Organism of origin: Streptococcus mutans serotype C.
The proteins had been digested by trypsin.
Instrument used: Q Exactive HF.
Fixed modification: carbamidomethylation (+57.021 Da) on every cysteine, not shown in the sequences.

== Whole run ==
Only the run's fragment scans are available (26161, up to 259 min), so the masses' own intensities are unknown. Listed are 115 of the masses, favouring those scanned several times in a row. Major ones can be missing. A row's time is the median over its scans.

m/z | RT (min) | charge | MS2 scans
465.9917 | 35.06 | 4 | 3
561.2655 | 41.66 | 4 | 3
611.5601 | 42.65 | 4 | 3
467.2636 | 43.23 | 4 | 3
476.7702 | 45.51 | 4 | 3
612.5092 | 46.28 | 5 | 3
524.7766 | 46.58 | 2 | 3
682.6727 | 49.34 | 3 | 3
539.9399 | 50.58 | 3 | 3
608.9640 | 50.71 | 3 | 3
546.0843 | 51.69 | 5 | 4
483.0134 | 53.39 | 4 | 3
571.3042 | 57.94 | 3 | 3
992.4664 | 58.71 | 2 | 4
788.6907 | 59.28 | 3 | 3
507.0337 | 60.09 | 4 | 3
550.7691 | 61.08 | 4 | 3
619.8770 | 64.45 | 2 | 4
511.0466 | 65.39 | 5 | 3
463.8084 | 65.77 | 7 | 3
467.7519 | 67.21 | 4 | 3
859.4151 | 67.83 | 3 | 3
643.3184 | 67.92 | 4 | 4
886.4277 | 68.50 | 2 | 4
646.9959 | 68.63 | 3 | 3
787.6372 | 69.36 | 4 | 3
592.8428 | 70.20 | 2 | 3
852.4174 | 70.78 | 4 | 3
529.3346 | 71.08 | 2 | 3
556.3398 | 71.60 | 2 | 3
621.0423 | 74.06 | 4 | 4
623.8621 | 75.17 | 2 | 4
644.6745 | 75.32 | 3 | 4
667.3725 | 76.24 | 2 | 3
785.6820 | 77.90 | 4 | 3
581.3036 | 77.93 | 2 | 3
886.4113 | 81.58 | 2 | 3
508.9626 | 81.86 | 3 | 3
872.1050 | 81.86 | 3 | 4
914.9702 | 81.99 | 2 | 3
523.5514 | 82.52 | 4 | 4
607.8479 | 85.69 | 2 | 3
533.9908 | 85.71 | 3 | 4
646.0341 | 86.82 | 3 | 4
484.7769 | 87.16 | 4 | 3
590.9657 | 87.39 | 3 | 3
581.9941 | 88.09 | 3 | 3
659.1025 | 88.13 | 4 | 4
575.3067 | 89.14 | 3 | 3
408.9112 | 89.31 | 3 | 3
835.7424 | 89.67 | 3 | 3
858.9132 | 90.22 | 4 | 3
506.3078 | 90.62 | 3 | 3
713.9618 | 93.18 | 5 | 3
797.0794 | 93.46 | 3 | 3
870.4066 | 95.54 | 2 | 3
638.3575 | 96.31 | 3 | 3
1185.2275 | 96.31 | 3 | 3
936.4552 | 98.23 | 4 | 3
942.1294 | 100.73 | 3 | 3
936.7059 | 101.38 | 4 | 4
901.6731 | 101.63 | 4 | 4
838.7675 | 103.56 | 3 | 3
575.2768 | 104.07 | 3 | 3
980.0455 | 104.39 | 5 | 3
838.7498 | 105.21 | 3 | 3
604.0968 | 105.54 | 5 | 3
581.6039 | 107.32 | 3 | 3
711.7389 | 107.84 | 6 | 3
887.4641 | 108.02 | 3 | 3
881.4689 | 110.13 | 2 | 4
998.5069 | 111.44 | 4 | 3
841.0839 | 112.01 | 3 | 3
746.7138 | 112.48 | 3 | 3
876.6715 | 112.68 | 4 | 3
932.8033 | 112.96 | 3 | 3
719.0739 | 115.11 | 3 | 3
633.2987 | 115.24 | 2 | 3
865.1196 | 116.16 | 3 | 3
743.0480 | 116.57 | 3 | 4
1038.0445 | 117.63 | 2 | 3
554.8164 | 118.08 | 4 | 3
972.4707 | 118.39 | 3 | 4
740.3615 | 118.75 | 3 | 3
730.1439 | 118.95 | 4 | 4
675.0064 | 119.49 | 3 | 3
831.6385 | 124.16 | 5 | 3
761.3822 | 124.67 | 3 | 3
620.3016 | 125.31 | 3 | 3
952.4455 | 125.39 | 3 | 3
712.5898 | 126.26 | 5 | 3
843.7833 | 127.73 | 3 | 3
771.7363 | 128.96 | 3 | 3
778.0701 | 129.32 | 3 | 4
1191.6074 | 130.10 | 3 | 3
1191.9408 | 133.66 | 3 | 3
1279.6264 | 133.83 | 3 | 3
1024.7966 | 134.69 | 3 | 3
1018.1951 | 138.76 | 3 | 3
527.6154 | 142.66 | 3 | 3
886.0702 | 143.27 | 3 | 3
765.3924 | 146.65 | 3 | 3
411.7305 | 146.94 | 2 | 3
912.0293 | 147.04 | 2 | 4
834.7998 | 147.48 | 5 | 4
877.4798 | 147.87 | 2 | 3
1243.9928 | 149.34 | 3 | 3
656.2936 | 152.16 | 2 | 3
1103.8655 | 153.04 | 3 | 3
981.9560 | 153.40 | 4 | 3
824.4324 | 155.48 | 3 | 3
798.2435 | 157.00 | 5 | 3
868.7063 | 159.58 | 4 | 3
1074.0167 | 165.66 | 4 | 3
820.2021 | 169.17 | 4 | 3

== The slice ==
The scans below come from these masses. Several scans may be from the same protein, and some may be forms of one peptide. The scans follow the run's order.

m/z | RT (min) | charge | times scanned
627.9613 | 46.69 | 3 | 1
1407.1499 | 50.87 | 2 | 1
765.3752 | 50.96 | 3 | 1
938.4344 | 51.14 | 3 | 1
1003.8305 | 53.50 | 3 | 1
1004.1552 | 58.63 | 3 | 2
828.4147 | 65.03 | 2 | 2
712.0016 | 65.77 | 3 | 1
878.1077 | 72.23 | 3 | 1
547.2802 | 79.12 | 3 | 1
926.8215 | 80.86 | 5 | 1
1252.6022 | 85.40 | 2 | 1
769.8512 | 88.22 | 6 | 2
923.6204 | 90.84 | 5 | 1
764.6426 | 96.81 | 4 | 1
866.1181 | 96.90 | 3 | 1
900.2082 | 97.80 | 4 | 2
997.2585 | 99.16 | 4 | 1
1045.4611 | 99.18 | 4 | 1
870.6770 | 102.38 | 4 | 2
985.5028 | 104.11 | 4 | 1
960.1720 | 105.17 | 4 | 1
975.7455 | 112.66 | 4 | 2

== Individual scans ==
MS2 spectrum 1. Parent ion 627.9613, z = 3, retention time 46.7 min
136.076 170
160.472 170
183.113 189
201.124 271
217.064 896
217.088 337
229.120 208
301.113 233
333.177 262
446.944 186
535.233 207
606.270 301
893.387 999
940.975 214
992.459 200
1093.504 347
Sequences that fit:
* EVVSNPYTVGETASN[Deamidated]GEK (confidence 0.90)
Protein: Glucosyltransferase-I (gtfB, P08987)
Identified fragments: 136.076 (imm. Y), 201.124 (a2), 229.120 (b2), 333.177 (y3), 535.233 (y5), 606.270 (y6), 893.387 (y9), 992.459 (y10), 1093.504 (y11)

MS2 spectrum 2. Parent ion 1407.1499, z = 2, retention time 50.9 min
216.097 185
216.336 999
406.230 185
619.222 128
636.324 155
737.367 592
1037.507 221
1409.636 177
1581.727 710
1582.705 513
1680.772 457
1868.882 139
Sequences that fit:
* SQISNDSNTSVVTANEESNVTTEATSK (confidence 0.90)
Protein: a variant or close relative of Glucosyltransferase-I (gtfB, P08987)
Identified fragments: 216.097 (b2), 406.230 (y4), 636.324 (y6), 737.367 (y7), 1037.507 (y10), 1409.636 (y13), 1581.727 (y15), 1680.772 (y16)

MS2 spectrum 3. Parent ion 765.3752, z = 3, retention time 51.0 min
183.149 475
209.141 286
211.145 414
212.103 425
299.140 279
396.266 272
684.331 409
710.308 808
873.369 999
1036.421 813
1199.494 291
Sequences that fit:
* LPNVKEIDGKYYYYDNNGK via the M+1 peak (confidence 0.85)
Protein: Glucosyltransferase-I (gtfB, P08987)
Identified fragments: 183.149 (a2), 211.145 (b2), 212.103 (PN internal), 710.308 (y6), 873.369 (y7), 1036.421 (y8), 1199.494 (y9)

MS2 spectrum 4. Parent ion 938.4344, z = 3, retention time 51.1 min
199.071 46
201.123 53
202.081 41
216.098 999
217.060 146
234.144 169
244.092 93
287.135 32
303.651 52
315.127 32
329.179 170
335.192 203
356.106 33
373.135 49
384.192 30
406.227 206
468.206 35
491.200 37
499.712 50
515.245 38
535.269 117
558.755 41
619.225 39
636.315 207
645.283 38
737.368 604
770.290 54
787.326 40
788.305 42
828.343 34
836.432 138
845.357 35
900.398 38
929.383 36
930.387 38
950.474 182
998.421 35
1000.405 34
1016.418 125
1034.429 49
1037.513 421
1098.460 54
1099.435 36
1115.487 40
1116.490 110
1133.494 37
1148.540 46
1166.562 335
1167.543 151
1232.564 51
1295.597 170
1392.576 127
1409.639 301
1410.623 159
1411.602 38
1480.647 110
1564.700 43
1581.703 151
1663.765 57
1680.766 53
The same neutral mass as scan 2, at another charge and at about the same time. Recurring here: that scan's b2, y4, y6, y7, y10, y13, y15 and y16.
Sequences that fit:
* SQISNDSNTSVVTANEESNVTTEATSK (confidence 0.99)
Protein: a variant or close relative of Glucosyltransferase-I (gtfB, P08987)
Identified fragments: 199.071 (b2-NH3), 201.123 (IS internal), 202.081 (SN internal), 216.098 (b2), 234.144 (y2), 244.092 (NE internal), 287.135 (TAN internal), 315.127 (ANE internal), 329.179 (b3), 335.192 (y3), 373.135 (NEE internal), 406.227 (y4), 535.269 (y5), 636.315 (y6), 645.283 (b6), 737.368 (y7), 828.343 (b8-H2O), 836.432 (y8), 929.383 (b9-H2O), 930.387 (b9-NH3), 950.474 (y9), 1016.418 (b10-H2O), 1034.429 (b10), 1037.513 (y10), 1115.487 (b11-H2O), 1116.490 (b11-NH3), 1133.494 (b11), 1148.540 (y11-H2O), 1166.562 (y11), 1232.564 (b12), 1295.597 (y12), 1409.639 (y13), 1480.647 (y14), 1564.700 (y15-NH3), 1581.703 (y15), 1663.765 (y16-NH3), 1680.766 (y16)

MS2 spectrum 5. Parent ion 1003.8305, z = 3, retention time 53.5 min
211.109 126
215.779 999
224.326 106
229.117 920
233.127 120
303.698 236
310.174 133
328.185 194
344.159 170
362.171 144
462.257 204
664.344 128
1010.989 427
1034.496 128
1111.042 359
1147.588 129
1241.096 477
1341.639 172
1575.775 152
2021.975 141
Sequences that fit:
* EVVSNPYTVGETASNGEKLQNQTTTVDK (confidence 0.90)
Protein: Glucosyltransferase-I (gtfB, P08987)
Identified fragments: 211.109 (b2-H2O), 229.117 (b2), 310.174 (b3-H2O), 328.185 (b3), 344.159 (PYT-H2O internal), 362.171 (PYT internal), 462.257 (y4), 664.344 (y6), 1010.989 (y19²⁺), 1034.496 (y9), 1111.042 (y21²⁺), 1147.588 (y10), 1241.096 (y23²⁺), 1341.639 (y25²⁺), 1575.775 (y14)

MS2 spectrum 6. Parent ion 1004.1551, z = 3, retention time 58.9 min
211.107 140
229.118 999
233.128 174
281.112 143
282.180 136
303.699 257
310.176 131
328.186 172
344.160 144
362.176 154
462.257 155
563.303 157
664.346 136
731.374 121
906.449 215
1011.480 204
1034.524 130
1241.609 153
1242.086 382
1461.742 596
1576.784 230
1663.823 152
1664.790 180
Compared with scan 5, the neutral mass is about 0.97 Da heavier. Recurring here: scan 5's b2, b3, y4 and y6. Shifted by that mass, divided by the ion's charge: that scan's y19²⁺ to 1011.480, y23²⁺ to 1241.609.
Sequences that fit:
* EVVSNPYTVGETASN[Deamidated]GEKLQNQTTTVDK (confidence 0.90)
Protein: Glucosyltransferase-I (gtfB, P08987)
Identified fragments: 211.107 (b2-H2O), 229.118 (b2), 310.176 (b3-H2O), 328.186 (b3), 462.257 (y4), 563.303 (y5), 664.346 (y6), 731.374 (y13²⁺), 906.449 (y8), 1011.480 (y19²⁺), 1034.524 (y9), 1241.609 (y23²⁺), 1461.742 (y13), 1576.784 (y14), 1663.823 (y15)

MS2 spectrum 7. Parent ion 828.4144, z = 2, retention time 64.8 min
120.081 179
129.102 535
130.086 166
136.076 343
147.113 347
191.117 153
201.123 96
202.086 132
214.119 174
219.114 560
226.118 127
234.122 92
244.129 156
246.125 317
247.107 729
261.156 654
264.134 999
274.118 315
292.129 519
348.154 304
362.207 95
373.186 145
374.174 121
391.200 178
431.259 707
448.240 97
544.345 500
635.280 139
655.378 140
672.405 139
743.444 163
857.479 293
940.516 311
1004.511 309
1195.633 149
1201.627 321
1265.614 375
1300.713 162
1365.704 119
Sequences that fit:
* QYVNFM[Oxidation]NAQLGINK (confidence 0.99)
Protein: a variant or close relative of Glucosyltransferase-I (gtfB, P08987)
Identified fragments: 120.081 (imm. F), 129.102 (y1-H2O), 130.086 (y1-NH3), 136.076 (imm. Y), 147.113 (y1), 214.119 (VN internal), 244.129 (y2-NH3), 261.156 (y2), 264.134 (a2), 274.118 (b2-H2O), 292.129 (b2), 373.186 (b3-H2O), 374.174 (b3-NH3), 391.200 (b3), 431.259 (y4), 544.345 (y5), 635.280 (b5-NH3), 655.378 (y6-NH3), 672.405 (y6), 743.444 (y7), 857.479 (y8), 940.516 (y9-CH4SO), 1004.511 (y9), 1201.627 (y11-CH4SO), 1265.614 (y11)

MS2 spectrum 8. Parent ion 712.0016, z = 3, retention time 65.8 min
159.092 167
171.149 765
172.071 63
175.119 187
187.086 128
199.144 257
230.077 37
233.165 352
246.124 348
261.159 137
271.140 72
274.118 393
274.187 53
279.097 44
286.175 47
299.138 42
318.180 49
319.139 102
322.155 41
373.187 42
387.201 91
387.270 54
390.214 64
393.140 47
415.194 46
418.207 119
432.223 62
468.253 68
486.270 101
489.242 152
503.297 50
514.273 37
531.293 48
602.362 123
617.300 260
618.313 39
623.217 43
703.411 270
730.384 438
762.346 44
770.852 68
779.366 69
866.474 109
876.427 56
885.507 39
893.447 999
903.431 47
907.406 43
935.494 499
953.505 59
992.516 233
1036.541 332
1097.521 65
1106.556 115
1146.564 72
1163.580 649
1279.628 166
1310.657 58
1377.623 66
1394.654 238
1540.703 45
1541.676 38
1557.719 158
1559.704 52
Sequences that fit:
* YGRISYYDGNSGDQIRNR (confidence 0.60)
Protein: a variant or close relative of Glucosyltransferase-I (gtfB, P08987), if the peptide is right
Identified fragments: 175.119 (y1), 770.852 (y13-NH3²⁺), 779.366 (y13²⁺), 903.431 (b7), 1377.623 (y12-NH3), 1394.654 (y12), 1540.703 (y13-NH3), 1557.719 (y13)

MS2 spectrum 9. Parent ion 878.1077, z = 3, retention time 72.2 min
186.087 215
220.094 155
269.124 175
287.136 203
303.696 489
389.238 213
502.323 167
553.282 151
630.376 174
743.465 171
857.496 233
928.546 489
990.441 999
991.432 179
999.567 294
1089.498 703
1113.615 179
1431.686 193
Sequences that fit:
* KQTTEADTDVIDDSNAANLQILEK (confidence 0.90)
Protein: Glucosyltransferase-I (gtfB, P08987)
Identified fragments: 186.087 (NA internal), 389.238 (y3), 502.323 (y4), 630.376 (y5), 743.465 (y6), 857.496 (y7), 928.546 (y8), 990.441 (b9), 999.567 (y9), 1089.498 (b10), 1113.615 (y10)

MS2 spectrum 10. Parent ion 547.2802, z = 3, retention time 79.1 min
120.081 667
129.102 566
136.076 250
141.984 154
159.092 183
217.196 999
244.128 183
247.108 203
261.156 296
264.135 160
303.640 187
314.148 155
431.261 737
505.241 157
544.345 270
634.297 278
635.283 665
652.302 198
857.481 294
Against scan 7, this peptide measures about 16.00 Da lighter. Shared peaks include scan 7's y2, y4, y5 and y8.
Sequences that fit:
* QYVNFMNAQLGINK (confidence 0.90)
Protein: a variant or close relative of Glucosyltransferase-I (gtfB, P08987)
Identified fragments: 120.081 (imm. F), 129.102 (y1-H2O), 136.076 (imm. Y), 244.128 (y2-NH3), 261.156 (y2), 264.135 (a2), 314.148 (NAQ internal), 431.261 (y4), 505.241 (b4), 544.345 (y5), 634.297 (b5-H2O), 635.283 (b5-NH3), 652.302 (b5), 857.481 (y8)

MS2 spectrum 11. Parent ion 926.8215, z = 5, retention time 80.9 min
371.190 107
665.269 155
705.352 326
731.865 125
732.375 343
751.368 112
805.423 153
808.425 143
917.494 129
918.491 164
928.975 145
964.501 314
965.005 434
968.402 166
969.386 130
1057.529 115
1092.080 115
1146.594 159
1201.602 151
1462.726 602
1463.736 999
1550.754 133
Sequences that fit:
* GIHKNDKAANDHLSILEAWSYDDTPYLHDDGDNMINM[Oxidation]DNR (confidence 0.45)
* GIHKNDKAANDHLSILEAWSYDDTPYLHDDGDNM[Oxidation]INMDNR (confidence 0.10)
* GIHKNDKAANDHLSILEAWSYNDTPYLHDDGDNMINM[Oxidation]DNR via the M+1 peak (confidence 0.05)
Protein: a variant or close relative of Glucosyltransferase-I (gtfB, P08987), if the peptide is right
Identified fragments (first sequence): 665.269 (y5), 705.352 (b19³⁺), 751.368 (b14²⁺), 917.494 (b9-H2O), 918.491 (b9-NH3), 928.975 (b17²⁺), 964.501 (b18²⁺), 965.005 (b18²⁺ isotope), 968.402 (y16²⁺), 1057.529 (b19²⁺)

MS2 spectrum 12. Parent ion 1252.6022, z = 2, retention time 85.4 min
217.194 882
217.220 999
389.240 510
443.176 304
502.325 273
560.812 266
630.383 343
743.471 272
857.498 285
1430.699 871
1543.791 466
Against scan 9, the neutral mass is about 128.11 Da lighter. The peaks in common include that scan's y3, y4, y5, y6 and y7.
Sequences that fit:
* QTTEADTDVIDDSNAANLQILEK (confidence 0.90)
Protein: Glucosyltransferase-I (gtfB, P08987)
Identified fragments: 389.240 (y3), 443.176 (b4-NH3), 502.325 (y4), 630.383 (y5), 743.471 (y6), 857.498 (y7), 1430.699 (y13), 1543.791 (y14)

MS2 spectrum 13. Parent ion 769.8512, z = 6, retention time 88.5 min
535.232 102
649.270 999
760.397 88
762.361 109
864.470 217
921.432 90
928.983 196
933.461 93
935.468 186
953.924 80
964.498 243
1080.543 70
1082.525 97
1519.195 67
Sequences that fit:
* GIHKNDKAANDHLSILEAWSYDDTPYLHDDGDNMINMDNR (confidence 0.60)
Protein: a variant or close relative of Glucosyltransferase-I (gtfB, P08987), if the peptide is right
Identified fragments: 535.232 (y4), 649.270 (y5), 762.361 (y6), 864.470 (b8), 928.983 (b17²⁺), 964.498 (b18²⁺)

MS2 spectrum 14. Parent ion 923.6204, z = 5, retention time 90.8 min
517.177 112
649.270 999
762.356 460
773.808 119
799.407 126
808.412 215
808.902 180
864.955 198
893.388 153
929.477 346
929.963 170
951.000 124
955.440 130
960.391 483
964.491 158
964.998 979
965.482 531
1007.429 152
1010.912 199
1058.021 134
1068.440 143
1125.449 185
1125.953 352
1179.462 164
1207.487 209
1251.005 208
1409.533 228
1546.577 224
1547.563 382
Sequences that fit:
* GIHKNDKAANDHLSILEAWSYDDTPYLHDDGDNMINMDNR (confidence 0.90)
Protein: a variant or close relative of Glucosyltransferase-I (gtfB, P08987)
Identified fragments: 649.270 (y5), 762.356 (y6), 773.808 (y13²⁺), 799.407 (b15-NH3²⁺), 893.388 (y7), 960.391 (y16²⁺), 964.491 (b18²⁺), 1007.429 (y8), 1010.912 (y17²⁺), 1068.440 (y18²⁺), 1125.953 (y19²⁺), 1179.462 (y10), 1207.487 (y20²⁺), 1251.005 (y21²⁺), 1409.533 (y12), 1546.577 (y13)

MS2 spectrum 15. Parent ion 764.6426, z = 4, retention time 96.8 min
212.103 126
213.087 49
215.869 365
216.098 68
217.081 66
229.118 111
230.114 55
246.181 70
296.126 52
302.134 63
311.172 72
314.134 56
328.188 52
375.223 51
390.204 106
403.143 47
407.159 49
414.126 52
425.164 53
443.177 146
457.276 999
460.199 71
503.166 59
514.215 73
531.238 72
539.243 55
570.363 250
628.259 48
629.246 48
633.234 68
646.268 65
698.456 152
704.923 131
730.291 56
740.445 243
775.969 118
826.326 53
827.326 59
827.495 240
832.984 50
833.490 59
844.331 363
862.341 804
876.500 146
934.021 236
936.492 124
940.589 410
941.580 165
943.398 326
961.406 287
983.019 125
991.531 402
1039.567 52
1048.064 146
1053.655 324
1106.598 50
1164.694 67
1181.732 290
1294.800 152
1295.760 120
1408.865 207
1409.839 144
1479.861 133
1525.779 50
Relative to scan 12, the neutral mass is about 551.35 Da heavier. Moved by the same mass: scan 12's y3 to 940.589 (y8 here), y4 to 1053.655 (y9 here), y5 to 1181.732 (y10 here), y6 to 1294.800 (y11 here), y7 to 1408.865 (y12 here).
Sequences that fit:
* QTTEADTDVIDDSNAANLQILEKLPNVK (confidence 0.99)
Protein: Glucosyltransferase-I (gtfB, P08987)
Identified fragments: 212.103 (b2-H2O), 213.087 (b2-NH3), 217.081 (DT internal), 229.118 (ID internal), 230.114 (b2), 246.181 (y2), 302.134 (TEA internal), 311.172 (PNV internal), 314.134 (b3-NH3), 328.188 (DVI internal), 403.143 (ADTD internal), 443.177 (b4-NH3), 457.276 (y4), 460.199 (b4), 514.215 (b5-NH3), 531.238 (b5), 570.363 (y5), 628.259 (b6-H2O), 629.246 (b6-NH3), 646.268 (b6), 698.456 (y6), 704.923 (y12²⁺), 730.291 (b7-NH3), 740.445 (y13²⁺), 775.969 (y14²⁺), 827.495 (y7), 832.984 (y15²⁺), 833.490 (y15²⁺ isotope), 844.331 (b8-H2O), 862.341 (b8), 876.500 (y16²⁺), 934.021 (y17²⁺), 940.589 (y8), 943.398 (b9-H2O), 961.406 (b9), 983.019 (y18-NH3²⁺), 991.531 (y18²⁺), 1039.567 (y19-NH3²⁺), 1048.064 (y19²⁺), 1053.655 (y9), 1164.694 (y10-NH3), 1181.732 (y10), 1294.800 (y11), 1408.865 (y12), 1479.861 (y13)

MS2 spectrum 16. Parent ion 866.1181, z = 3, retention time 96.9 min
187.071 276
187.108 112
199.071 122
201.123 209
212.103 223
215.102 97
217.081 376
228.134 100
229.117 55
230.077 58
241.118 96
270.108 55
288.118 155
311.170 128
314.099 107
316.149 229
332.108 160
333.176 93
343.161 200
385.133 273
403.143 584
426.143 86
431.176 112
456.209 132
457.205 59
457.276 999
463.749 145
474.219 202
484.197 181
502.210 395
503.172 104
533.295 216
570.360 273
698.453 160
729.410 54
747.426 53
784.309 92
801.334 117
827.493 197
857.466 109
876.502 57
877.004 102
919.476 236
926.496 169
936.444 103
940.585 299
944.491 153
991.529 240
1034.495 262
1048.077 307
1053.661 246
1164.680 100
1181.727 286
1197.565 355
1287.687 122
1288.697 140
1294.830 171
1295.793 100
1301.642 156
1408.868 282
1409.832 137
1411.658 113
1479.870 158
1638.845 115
Compared with scan 15, this peptide measures about 459.21 Da lighter. Shared peaks include that scan's y8, y9, y10, y12, y13, y16²⁺, y18²⁺ and y19²⁺. Shifted by that mass: that scan's b8 to 403.143 (b4 here).
Sequences that fit:
* ADTDVIDDSNAANLQILEKLPNVK (confidence 0.99)
Protein: Glucosyltransferase-I (gtfB, P08987)
Identified fragments: 187.071 (b2), 187.108 (DV-CO internal), 199.071 (DT-H2O internal), 201.123 (ID-CO internal), 212.103 (PN internal), 215.102 (DV internal), 217.081 (DT internal), 228.134 (NL internal), 229.117 (ID internal), 270.108 (b3-H2O), 288.118 (b3), 311.170 (PNV internal), 314.099 (DTD-H2O internal), 316.149 (TDV internal), 332.108 (DTD internal), 385.133 (b4-H2O), 403.143 (b4), 431.176 (DTDV internal), 457.276 (y4), 474.219 (a5), 484.197 (b5-H2O), 502.210 (b5), 570.360 (y5), 698.453 (y6), 827.493 (y7), 876.502 (y16²⁺), 877.004 (y16²⁺ isotope), 940.585 (y8), 991.529 (y18²⁺), 1048.077 (y19²⁺), 1053.661 (y9), 1164.680 (y10-NH3), 1181.727 (y10), 1294.830 (y11), 1408.868 (y12), 1479.870 (y13)

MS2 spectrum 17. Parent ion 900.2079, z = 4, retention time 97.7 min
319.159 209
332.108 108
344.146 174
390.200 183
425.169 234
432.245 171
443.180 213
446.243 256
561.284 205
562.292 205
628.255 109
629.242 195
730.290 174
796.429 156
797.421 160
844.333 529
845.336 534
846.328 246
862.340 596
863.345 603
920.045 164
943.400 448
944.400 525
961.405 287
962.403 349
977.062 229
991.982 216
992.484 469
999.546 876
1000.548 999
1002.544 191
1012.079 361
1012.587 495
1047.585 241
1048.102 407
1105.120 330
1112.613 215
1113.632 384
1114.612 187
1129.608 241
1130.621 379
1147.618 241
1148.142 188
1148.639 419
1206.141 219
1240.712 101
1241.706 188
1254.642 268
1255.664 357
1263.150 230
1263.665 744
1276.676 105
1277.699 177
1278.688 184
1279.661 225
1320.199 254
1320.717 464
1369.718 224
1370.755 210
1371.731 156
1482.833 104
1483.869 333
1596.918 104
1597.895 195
Compared with scan 15, this peptide measures about 542.26 Da heavier. Recurring here: scan 15's b8 and b9. Moved by the same mass, divided by the ion's charge: that scan's y4 to 999.546 (y9 here), y5 to 1112.613 (y10 here), y6 to 1240.712 (y11 here), y8 to 1482.833 (y13 here), y16²⁺ to 1147.618 (y21²⁺ here).
Sequences that fit:
* QTTEADTDVIDDSNAANLQILEKLPNVKEIDGK (confidence 0.90)
Protein: Glucosyltransferase-I (gtfB, P08987)
Identified fragments: 319.159 (y3), 332.108 (DTD internal), 344.146 (IDD internal), 432.245 (y4), 443.180 (b4-NH3), 561.284 (y5), 628.255 (b6-H2O), 629.242 (b6-NH3), 730.290 (b7-NH3), 844.333 (b8-H2O), 845.336 (b8-H2O isotope), 862.340 (b8), 863.345 (b8 isotope), 943.400 (b9-H2O), 944.400 (b9-NH3), 961.405 (b9), 962.403 (b9 isotope), 999.546 (y9), 1000.548 (y9 isotope), 1112.613 (y10), 1147.618 (y21²⁺), 1240.712 (y11), 1482.833 (y13)

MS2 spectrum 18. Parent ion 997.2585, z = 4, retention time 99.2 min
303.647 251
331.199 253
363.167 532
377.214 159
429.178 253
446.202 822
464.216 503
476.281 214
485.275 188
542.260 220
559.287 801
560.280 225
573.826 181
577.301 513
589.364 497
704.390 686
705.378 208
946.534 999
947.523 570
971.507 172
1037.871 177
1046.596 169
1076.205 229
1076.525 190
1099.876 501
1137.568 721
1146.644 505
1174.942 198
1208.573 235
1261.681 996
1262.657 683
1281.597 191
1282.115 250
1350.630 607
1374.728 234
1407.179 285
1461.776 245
Sequences that fit:
* TNFTLIADGKILHFDETGAYTDTSIDTVNKDIVTTR (confidence 0.90)
Protein: Glucosyltransferase-I (gtfB, P08987)
Identified fragments: 363.167 (b3), 377.214 (y3), 446.202 (b4-H2O), 464.216 (b4), 476.281 (y4), 559.287 (b5-H2O), 560.280 (b5-NH3), 573.826 (y10²⁺), 577.301 (b5), 589.364 (y5), 704.390 (y6), 946.534 (y8), 971.507 (y17²⁺), 1146.644 (y10), 1174.942 (y32³⁺), 1261.681 (y11), 1281.597 (y23²⁺), 1461.776 (y13)

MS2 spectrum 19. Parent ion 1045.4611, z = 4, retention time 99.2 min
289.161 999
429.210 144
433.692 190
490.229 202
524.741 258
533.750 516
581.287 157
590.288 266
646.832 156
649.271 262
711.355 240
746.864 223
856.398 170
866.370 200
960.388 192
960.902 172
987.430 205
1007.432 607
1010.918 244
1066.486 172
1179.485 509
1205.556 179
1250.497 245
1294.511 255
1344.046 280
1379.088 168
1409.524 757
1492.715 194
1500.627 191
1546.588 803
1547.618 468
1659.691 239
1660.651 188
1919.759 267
Against scan 14, this peptide measures about 435.25 Da lighter. Shared peaks include that scan's y5, y8, y10, y12, y13, y16²⁺ and y17²⁺. Shifted by that mass, divided by the ion's charge: scan 14's b18²⁺ to 746.864 (b14²⁺ here).
Sequences that fit:
* NDKAANDHLSILEAWSYDDTPYLHDDGDNMINMDNR (confidence 0.85)
* NDKAANDHLSILEAWSYNDTPYLHDDGDNMINMDNR via the M+1 peak (confidence 0.15)
Different peptides fit this precursor.
Protein: a variant or close relative of Glucosyltransferase-I (gtfB, P08987)
Identified fragments (first sequence): 289.161 (y2), 429.210 (b4), 433.692 (b8²⁺), 490.229 (b9²⁺), 524.741 (b10-H2O²⁺), 533.750 (b10²⁺), 581.287 (b11-H2O²⁺), 590.288 (b11²⁺), 646.832 (b12²⁺), 649.271 (y5), 711.355 (b13²⁺), 746.864 (b14²⁺), 866.370 (b8), 960.388 (y16²⁺), 1007.432 (y8), 1010.918 (y17²⁺), 1066.486 (b10), 1179.485 (y10), 1294.511 (y11), 1344.046 (y22²⁺), 1409.524 (y12), 1492.715 (b14), 1500.627 (y25²⁺), 1546.588 (y13), 1659.691 (y14)

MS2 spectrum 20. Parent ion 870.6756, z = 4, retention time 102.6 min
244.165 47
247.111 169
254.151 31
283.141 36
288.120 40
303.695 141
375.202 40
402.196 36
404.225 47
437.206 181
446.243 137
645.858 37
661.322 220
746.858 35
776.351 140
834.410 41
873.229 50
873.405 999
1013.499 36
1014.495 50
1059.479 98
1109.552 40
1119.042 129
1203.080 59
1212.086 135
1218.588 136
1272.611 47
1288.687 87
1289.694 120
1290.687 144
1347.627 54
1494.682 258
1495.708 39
Sequences that fit:
* NGKTWTQSTEKDFRPLLMTWWPDQETQR (confidence 0.60)
Protein: a variant or close relative of Glucosyltransferase-I (gtfB, P08987), if the peptide is right
Identified fragments: 283.141 (b3-NH3), 404.225 (y3), 437.206 (y7²⁺), 661.322 (y5), 776.351 (y6), 873.405 (y7), 1059.479 (y8), 1109.552 (b19-NH3²⁺)

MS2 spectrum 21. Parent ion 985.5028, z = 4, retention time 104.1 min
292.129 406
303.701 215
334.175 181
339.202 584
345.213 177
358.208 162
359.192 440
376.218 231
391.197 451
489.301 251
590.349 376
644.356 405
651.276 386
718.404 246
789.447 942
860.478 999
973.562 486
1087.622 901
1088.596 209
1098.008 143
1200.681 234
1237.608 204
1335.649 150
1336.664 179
Sequences that fit:
* QYVNYM[Oxidation]NGQLGIHQTYNTATSPLQLNLAAQTIQTK (confidence 0.90)
Protein: a variant or close relative of Glucosyltransferase-I (gtfB, P08987)
Identified fragments: 292.129 (b2), 339.202 (PLQ internal), 358.208 (y3-H2O), 359.192 (y3-NH3), 376.218 (y3), 391.197 (b3), 489.301 (y4), 590.349 (y5), 651.276 (b5-NH3), 718.404 (y6), 789.447 (y7), 860.478 (y8), 973.562 (y9), 1087.622 (y10), 1088.596 (y20²⁺), 1098.008 (b19-H2O²⁺), 1200.681 (y11)

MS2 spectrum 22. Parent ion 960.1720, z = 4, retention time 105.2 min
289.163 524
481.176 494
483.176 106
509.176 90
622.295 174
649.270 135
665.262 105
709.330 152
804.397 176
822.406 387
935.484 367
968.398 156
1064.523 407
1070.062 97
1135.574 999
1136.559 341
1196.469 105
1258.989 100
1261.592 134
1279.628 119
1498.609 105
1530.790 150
Sequences that fit:
* AANDHLSILEAWSYDDTPYLHDDGDNM[Oxidation]INMDNR (confidence 0.55)
* AANDHLSILEAWSYNDTPYLHDDGDNM[Oxidation]INMDNR via the M+1 peak (confidence 0.30)
Different peptides fit this precursor.
Protein: a variant or close relative of Glucosyltransferase-I (gtfB, P08987), if the peptide is right
Identified fragments (first sequence): 289.163 (y2), 622.295 (b6), 649.270 (y5), 709.330 (b7), 804.397 (b8-H2O), 822.406 (b8), 935.484 (b9), 968.398 (y16²⁺), 1064.523 (b10), 1135.574 (b11), 1258.989 (y21²⁺)

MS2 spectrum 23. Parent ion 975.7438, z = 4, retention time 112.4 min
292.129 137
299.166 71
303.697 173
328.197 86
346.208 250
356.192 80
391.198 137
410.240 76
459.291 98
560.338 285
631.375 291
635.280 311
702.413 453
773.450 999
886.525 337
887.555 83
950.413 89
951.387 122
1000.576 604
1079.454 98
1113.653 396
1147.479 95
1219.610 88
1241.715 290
Sequences that fit:
* QYVNFMNAQLGINKTYDDTSNQLQLNIAAATIQAK (confidence 0.90)
Protein: a variant or close relative of Glucosyltransferase-I (gtfB, P08987)
Identified fragments: 292.129 (b2), 328.197 (y3-H2O), 346.208 (y3), 356.192 (NQL internal), 391.198 (b3), 459.291 (y4), 560.338 (y5), 631.375 (y6), 635.280 (b5-NH3), 702.413 (y7), 773.450 (y8), 886.525 (y9), 950.413 (b8-H2O), 1000.576 (y10), 1079.454 (b9-NH3), 1113.653 (y11), 1241.715 (y12)

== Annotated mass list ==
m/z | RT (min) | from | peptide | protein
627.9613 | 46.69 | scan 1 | EVVSNPYTVGETASN[Deamidated]GEK | gtfB
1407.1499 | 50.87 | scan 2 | SQISNDSNTSVVTANEESNVTTEATSK | a variant or close relative of gtfB
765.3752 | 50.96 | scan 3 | LPNVKEIDGKYYYYDNNGK via the M+1 peak | gtfB
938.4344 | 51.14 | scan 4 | SQISNDSNTSVVTANEESNVTTEATSK | a variant or close relative of gtfB
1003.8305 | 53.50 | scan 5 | EVVSNPYTVGETASNGEKLQNQTTTVDK | gtfB
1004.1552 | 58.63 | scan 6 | EVVSNPYTVGETASN[Deamidated]GEKLQNQTTTVDK | gtfB
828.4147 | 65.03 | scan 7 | QYVNFM[Oxidation]NAQLGINK | a variant or close relative of gtfB
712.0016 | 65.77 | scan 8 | YGRISYYDGNSGDQIRNR (uncertain) | a variant or close relative of gtfB, if the peptide is right
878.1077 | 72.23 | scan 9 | KQTTEADTDVIDDSNAANLQILEK | gtfB
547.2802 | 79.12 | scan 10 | QYVNFMNAQLGINK | a variant or close relative of gtfB
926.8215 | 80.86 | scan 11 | GIHKNDKAANDHLSILEAWSYDDTPYLHDDGDNMINM[Oxidation]DNR (only a guess) | a variant or close relative of gtfB, if the peptide is right
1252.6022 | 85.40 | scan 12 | QTTEADTDVIDDSNAANLQILEK | gtfB
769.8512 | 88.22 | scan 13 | GIHKNDKAANDHLSILEAWSYDDTPYLHDDGDNMINMDNR (uncertain) | a variant or close relative of gtfB, if the peptide is right
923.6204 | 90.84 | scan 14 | GIHKNDKAANDHLSILEAWSYDDTPYLHDDGDNMINMDNR | a variant or close relative of gtfB
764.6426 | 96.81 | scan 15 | QTTEADTDVIDDSNAANLQILEKLPNVK | gtfB
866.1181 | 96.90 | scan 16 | ADTDVIDDSNAANLQILEKLPNVK | gtfB
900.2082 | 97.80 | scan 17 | QTTEADTDVIDDSNAANLQILEKLPNVKEIDGK | gtfB
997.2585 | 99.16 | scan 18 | TNFTLIADGKILHFDETGAYTDTSIDTVNKDIVTTR | gtfB
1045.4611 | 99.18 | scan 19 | NDKAANDHLSILEAWSYDDTPYLHDDGDNMINMDNR | a variant or close relative of gtfB
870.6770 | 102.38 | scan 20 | NGKTWTQSTEKDFRPLLMTWWPDQETQR (uncertain) | a variant or close relative of gtfB, if the peptide is right
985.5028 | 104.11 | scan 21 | QYVNYM[Oxidation]NGQLGIHQTYNTATSPLQLNLAAQTIQTK | a variant or close relative of gtfB
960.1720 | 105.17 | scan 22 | AANDHLSILEAWSYDDTPYLHDDGDNM[Oxidation]INMDNR (uncertain) | a variant or close relative of gtfB, if the peptide is right
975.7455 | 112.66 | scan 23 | QYVNFMNAQLGINKTYDDTSNQLQLNIAAATIQAK | a variant or close relative of gtfB

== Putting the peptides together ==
- Scans 1, 2, 3, 4, 5, 6, 7, 9, 10, 12, 14, 15, 16, 17, 18, 19, 21 and 23: 15 peptides of Glucosyltransferase-I (gtfB, P08987) or of its close relatives. Scans 8, 11, 13, 20 and 22 may belong here too.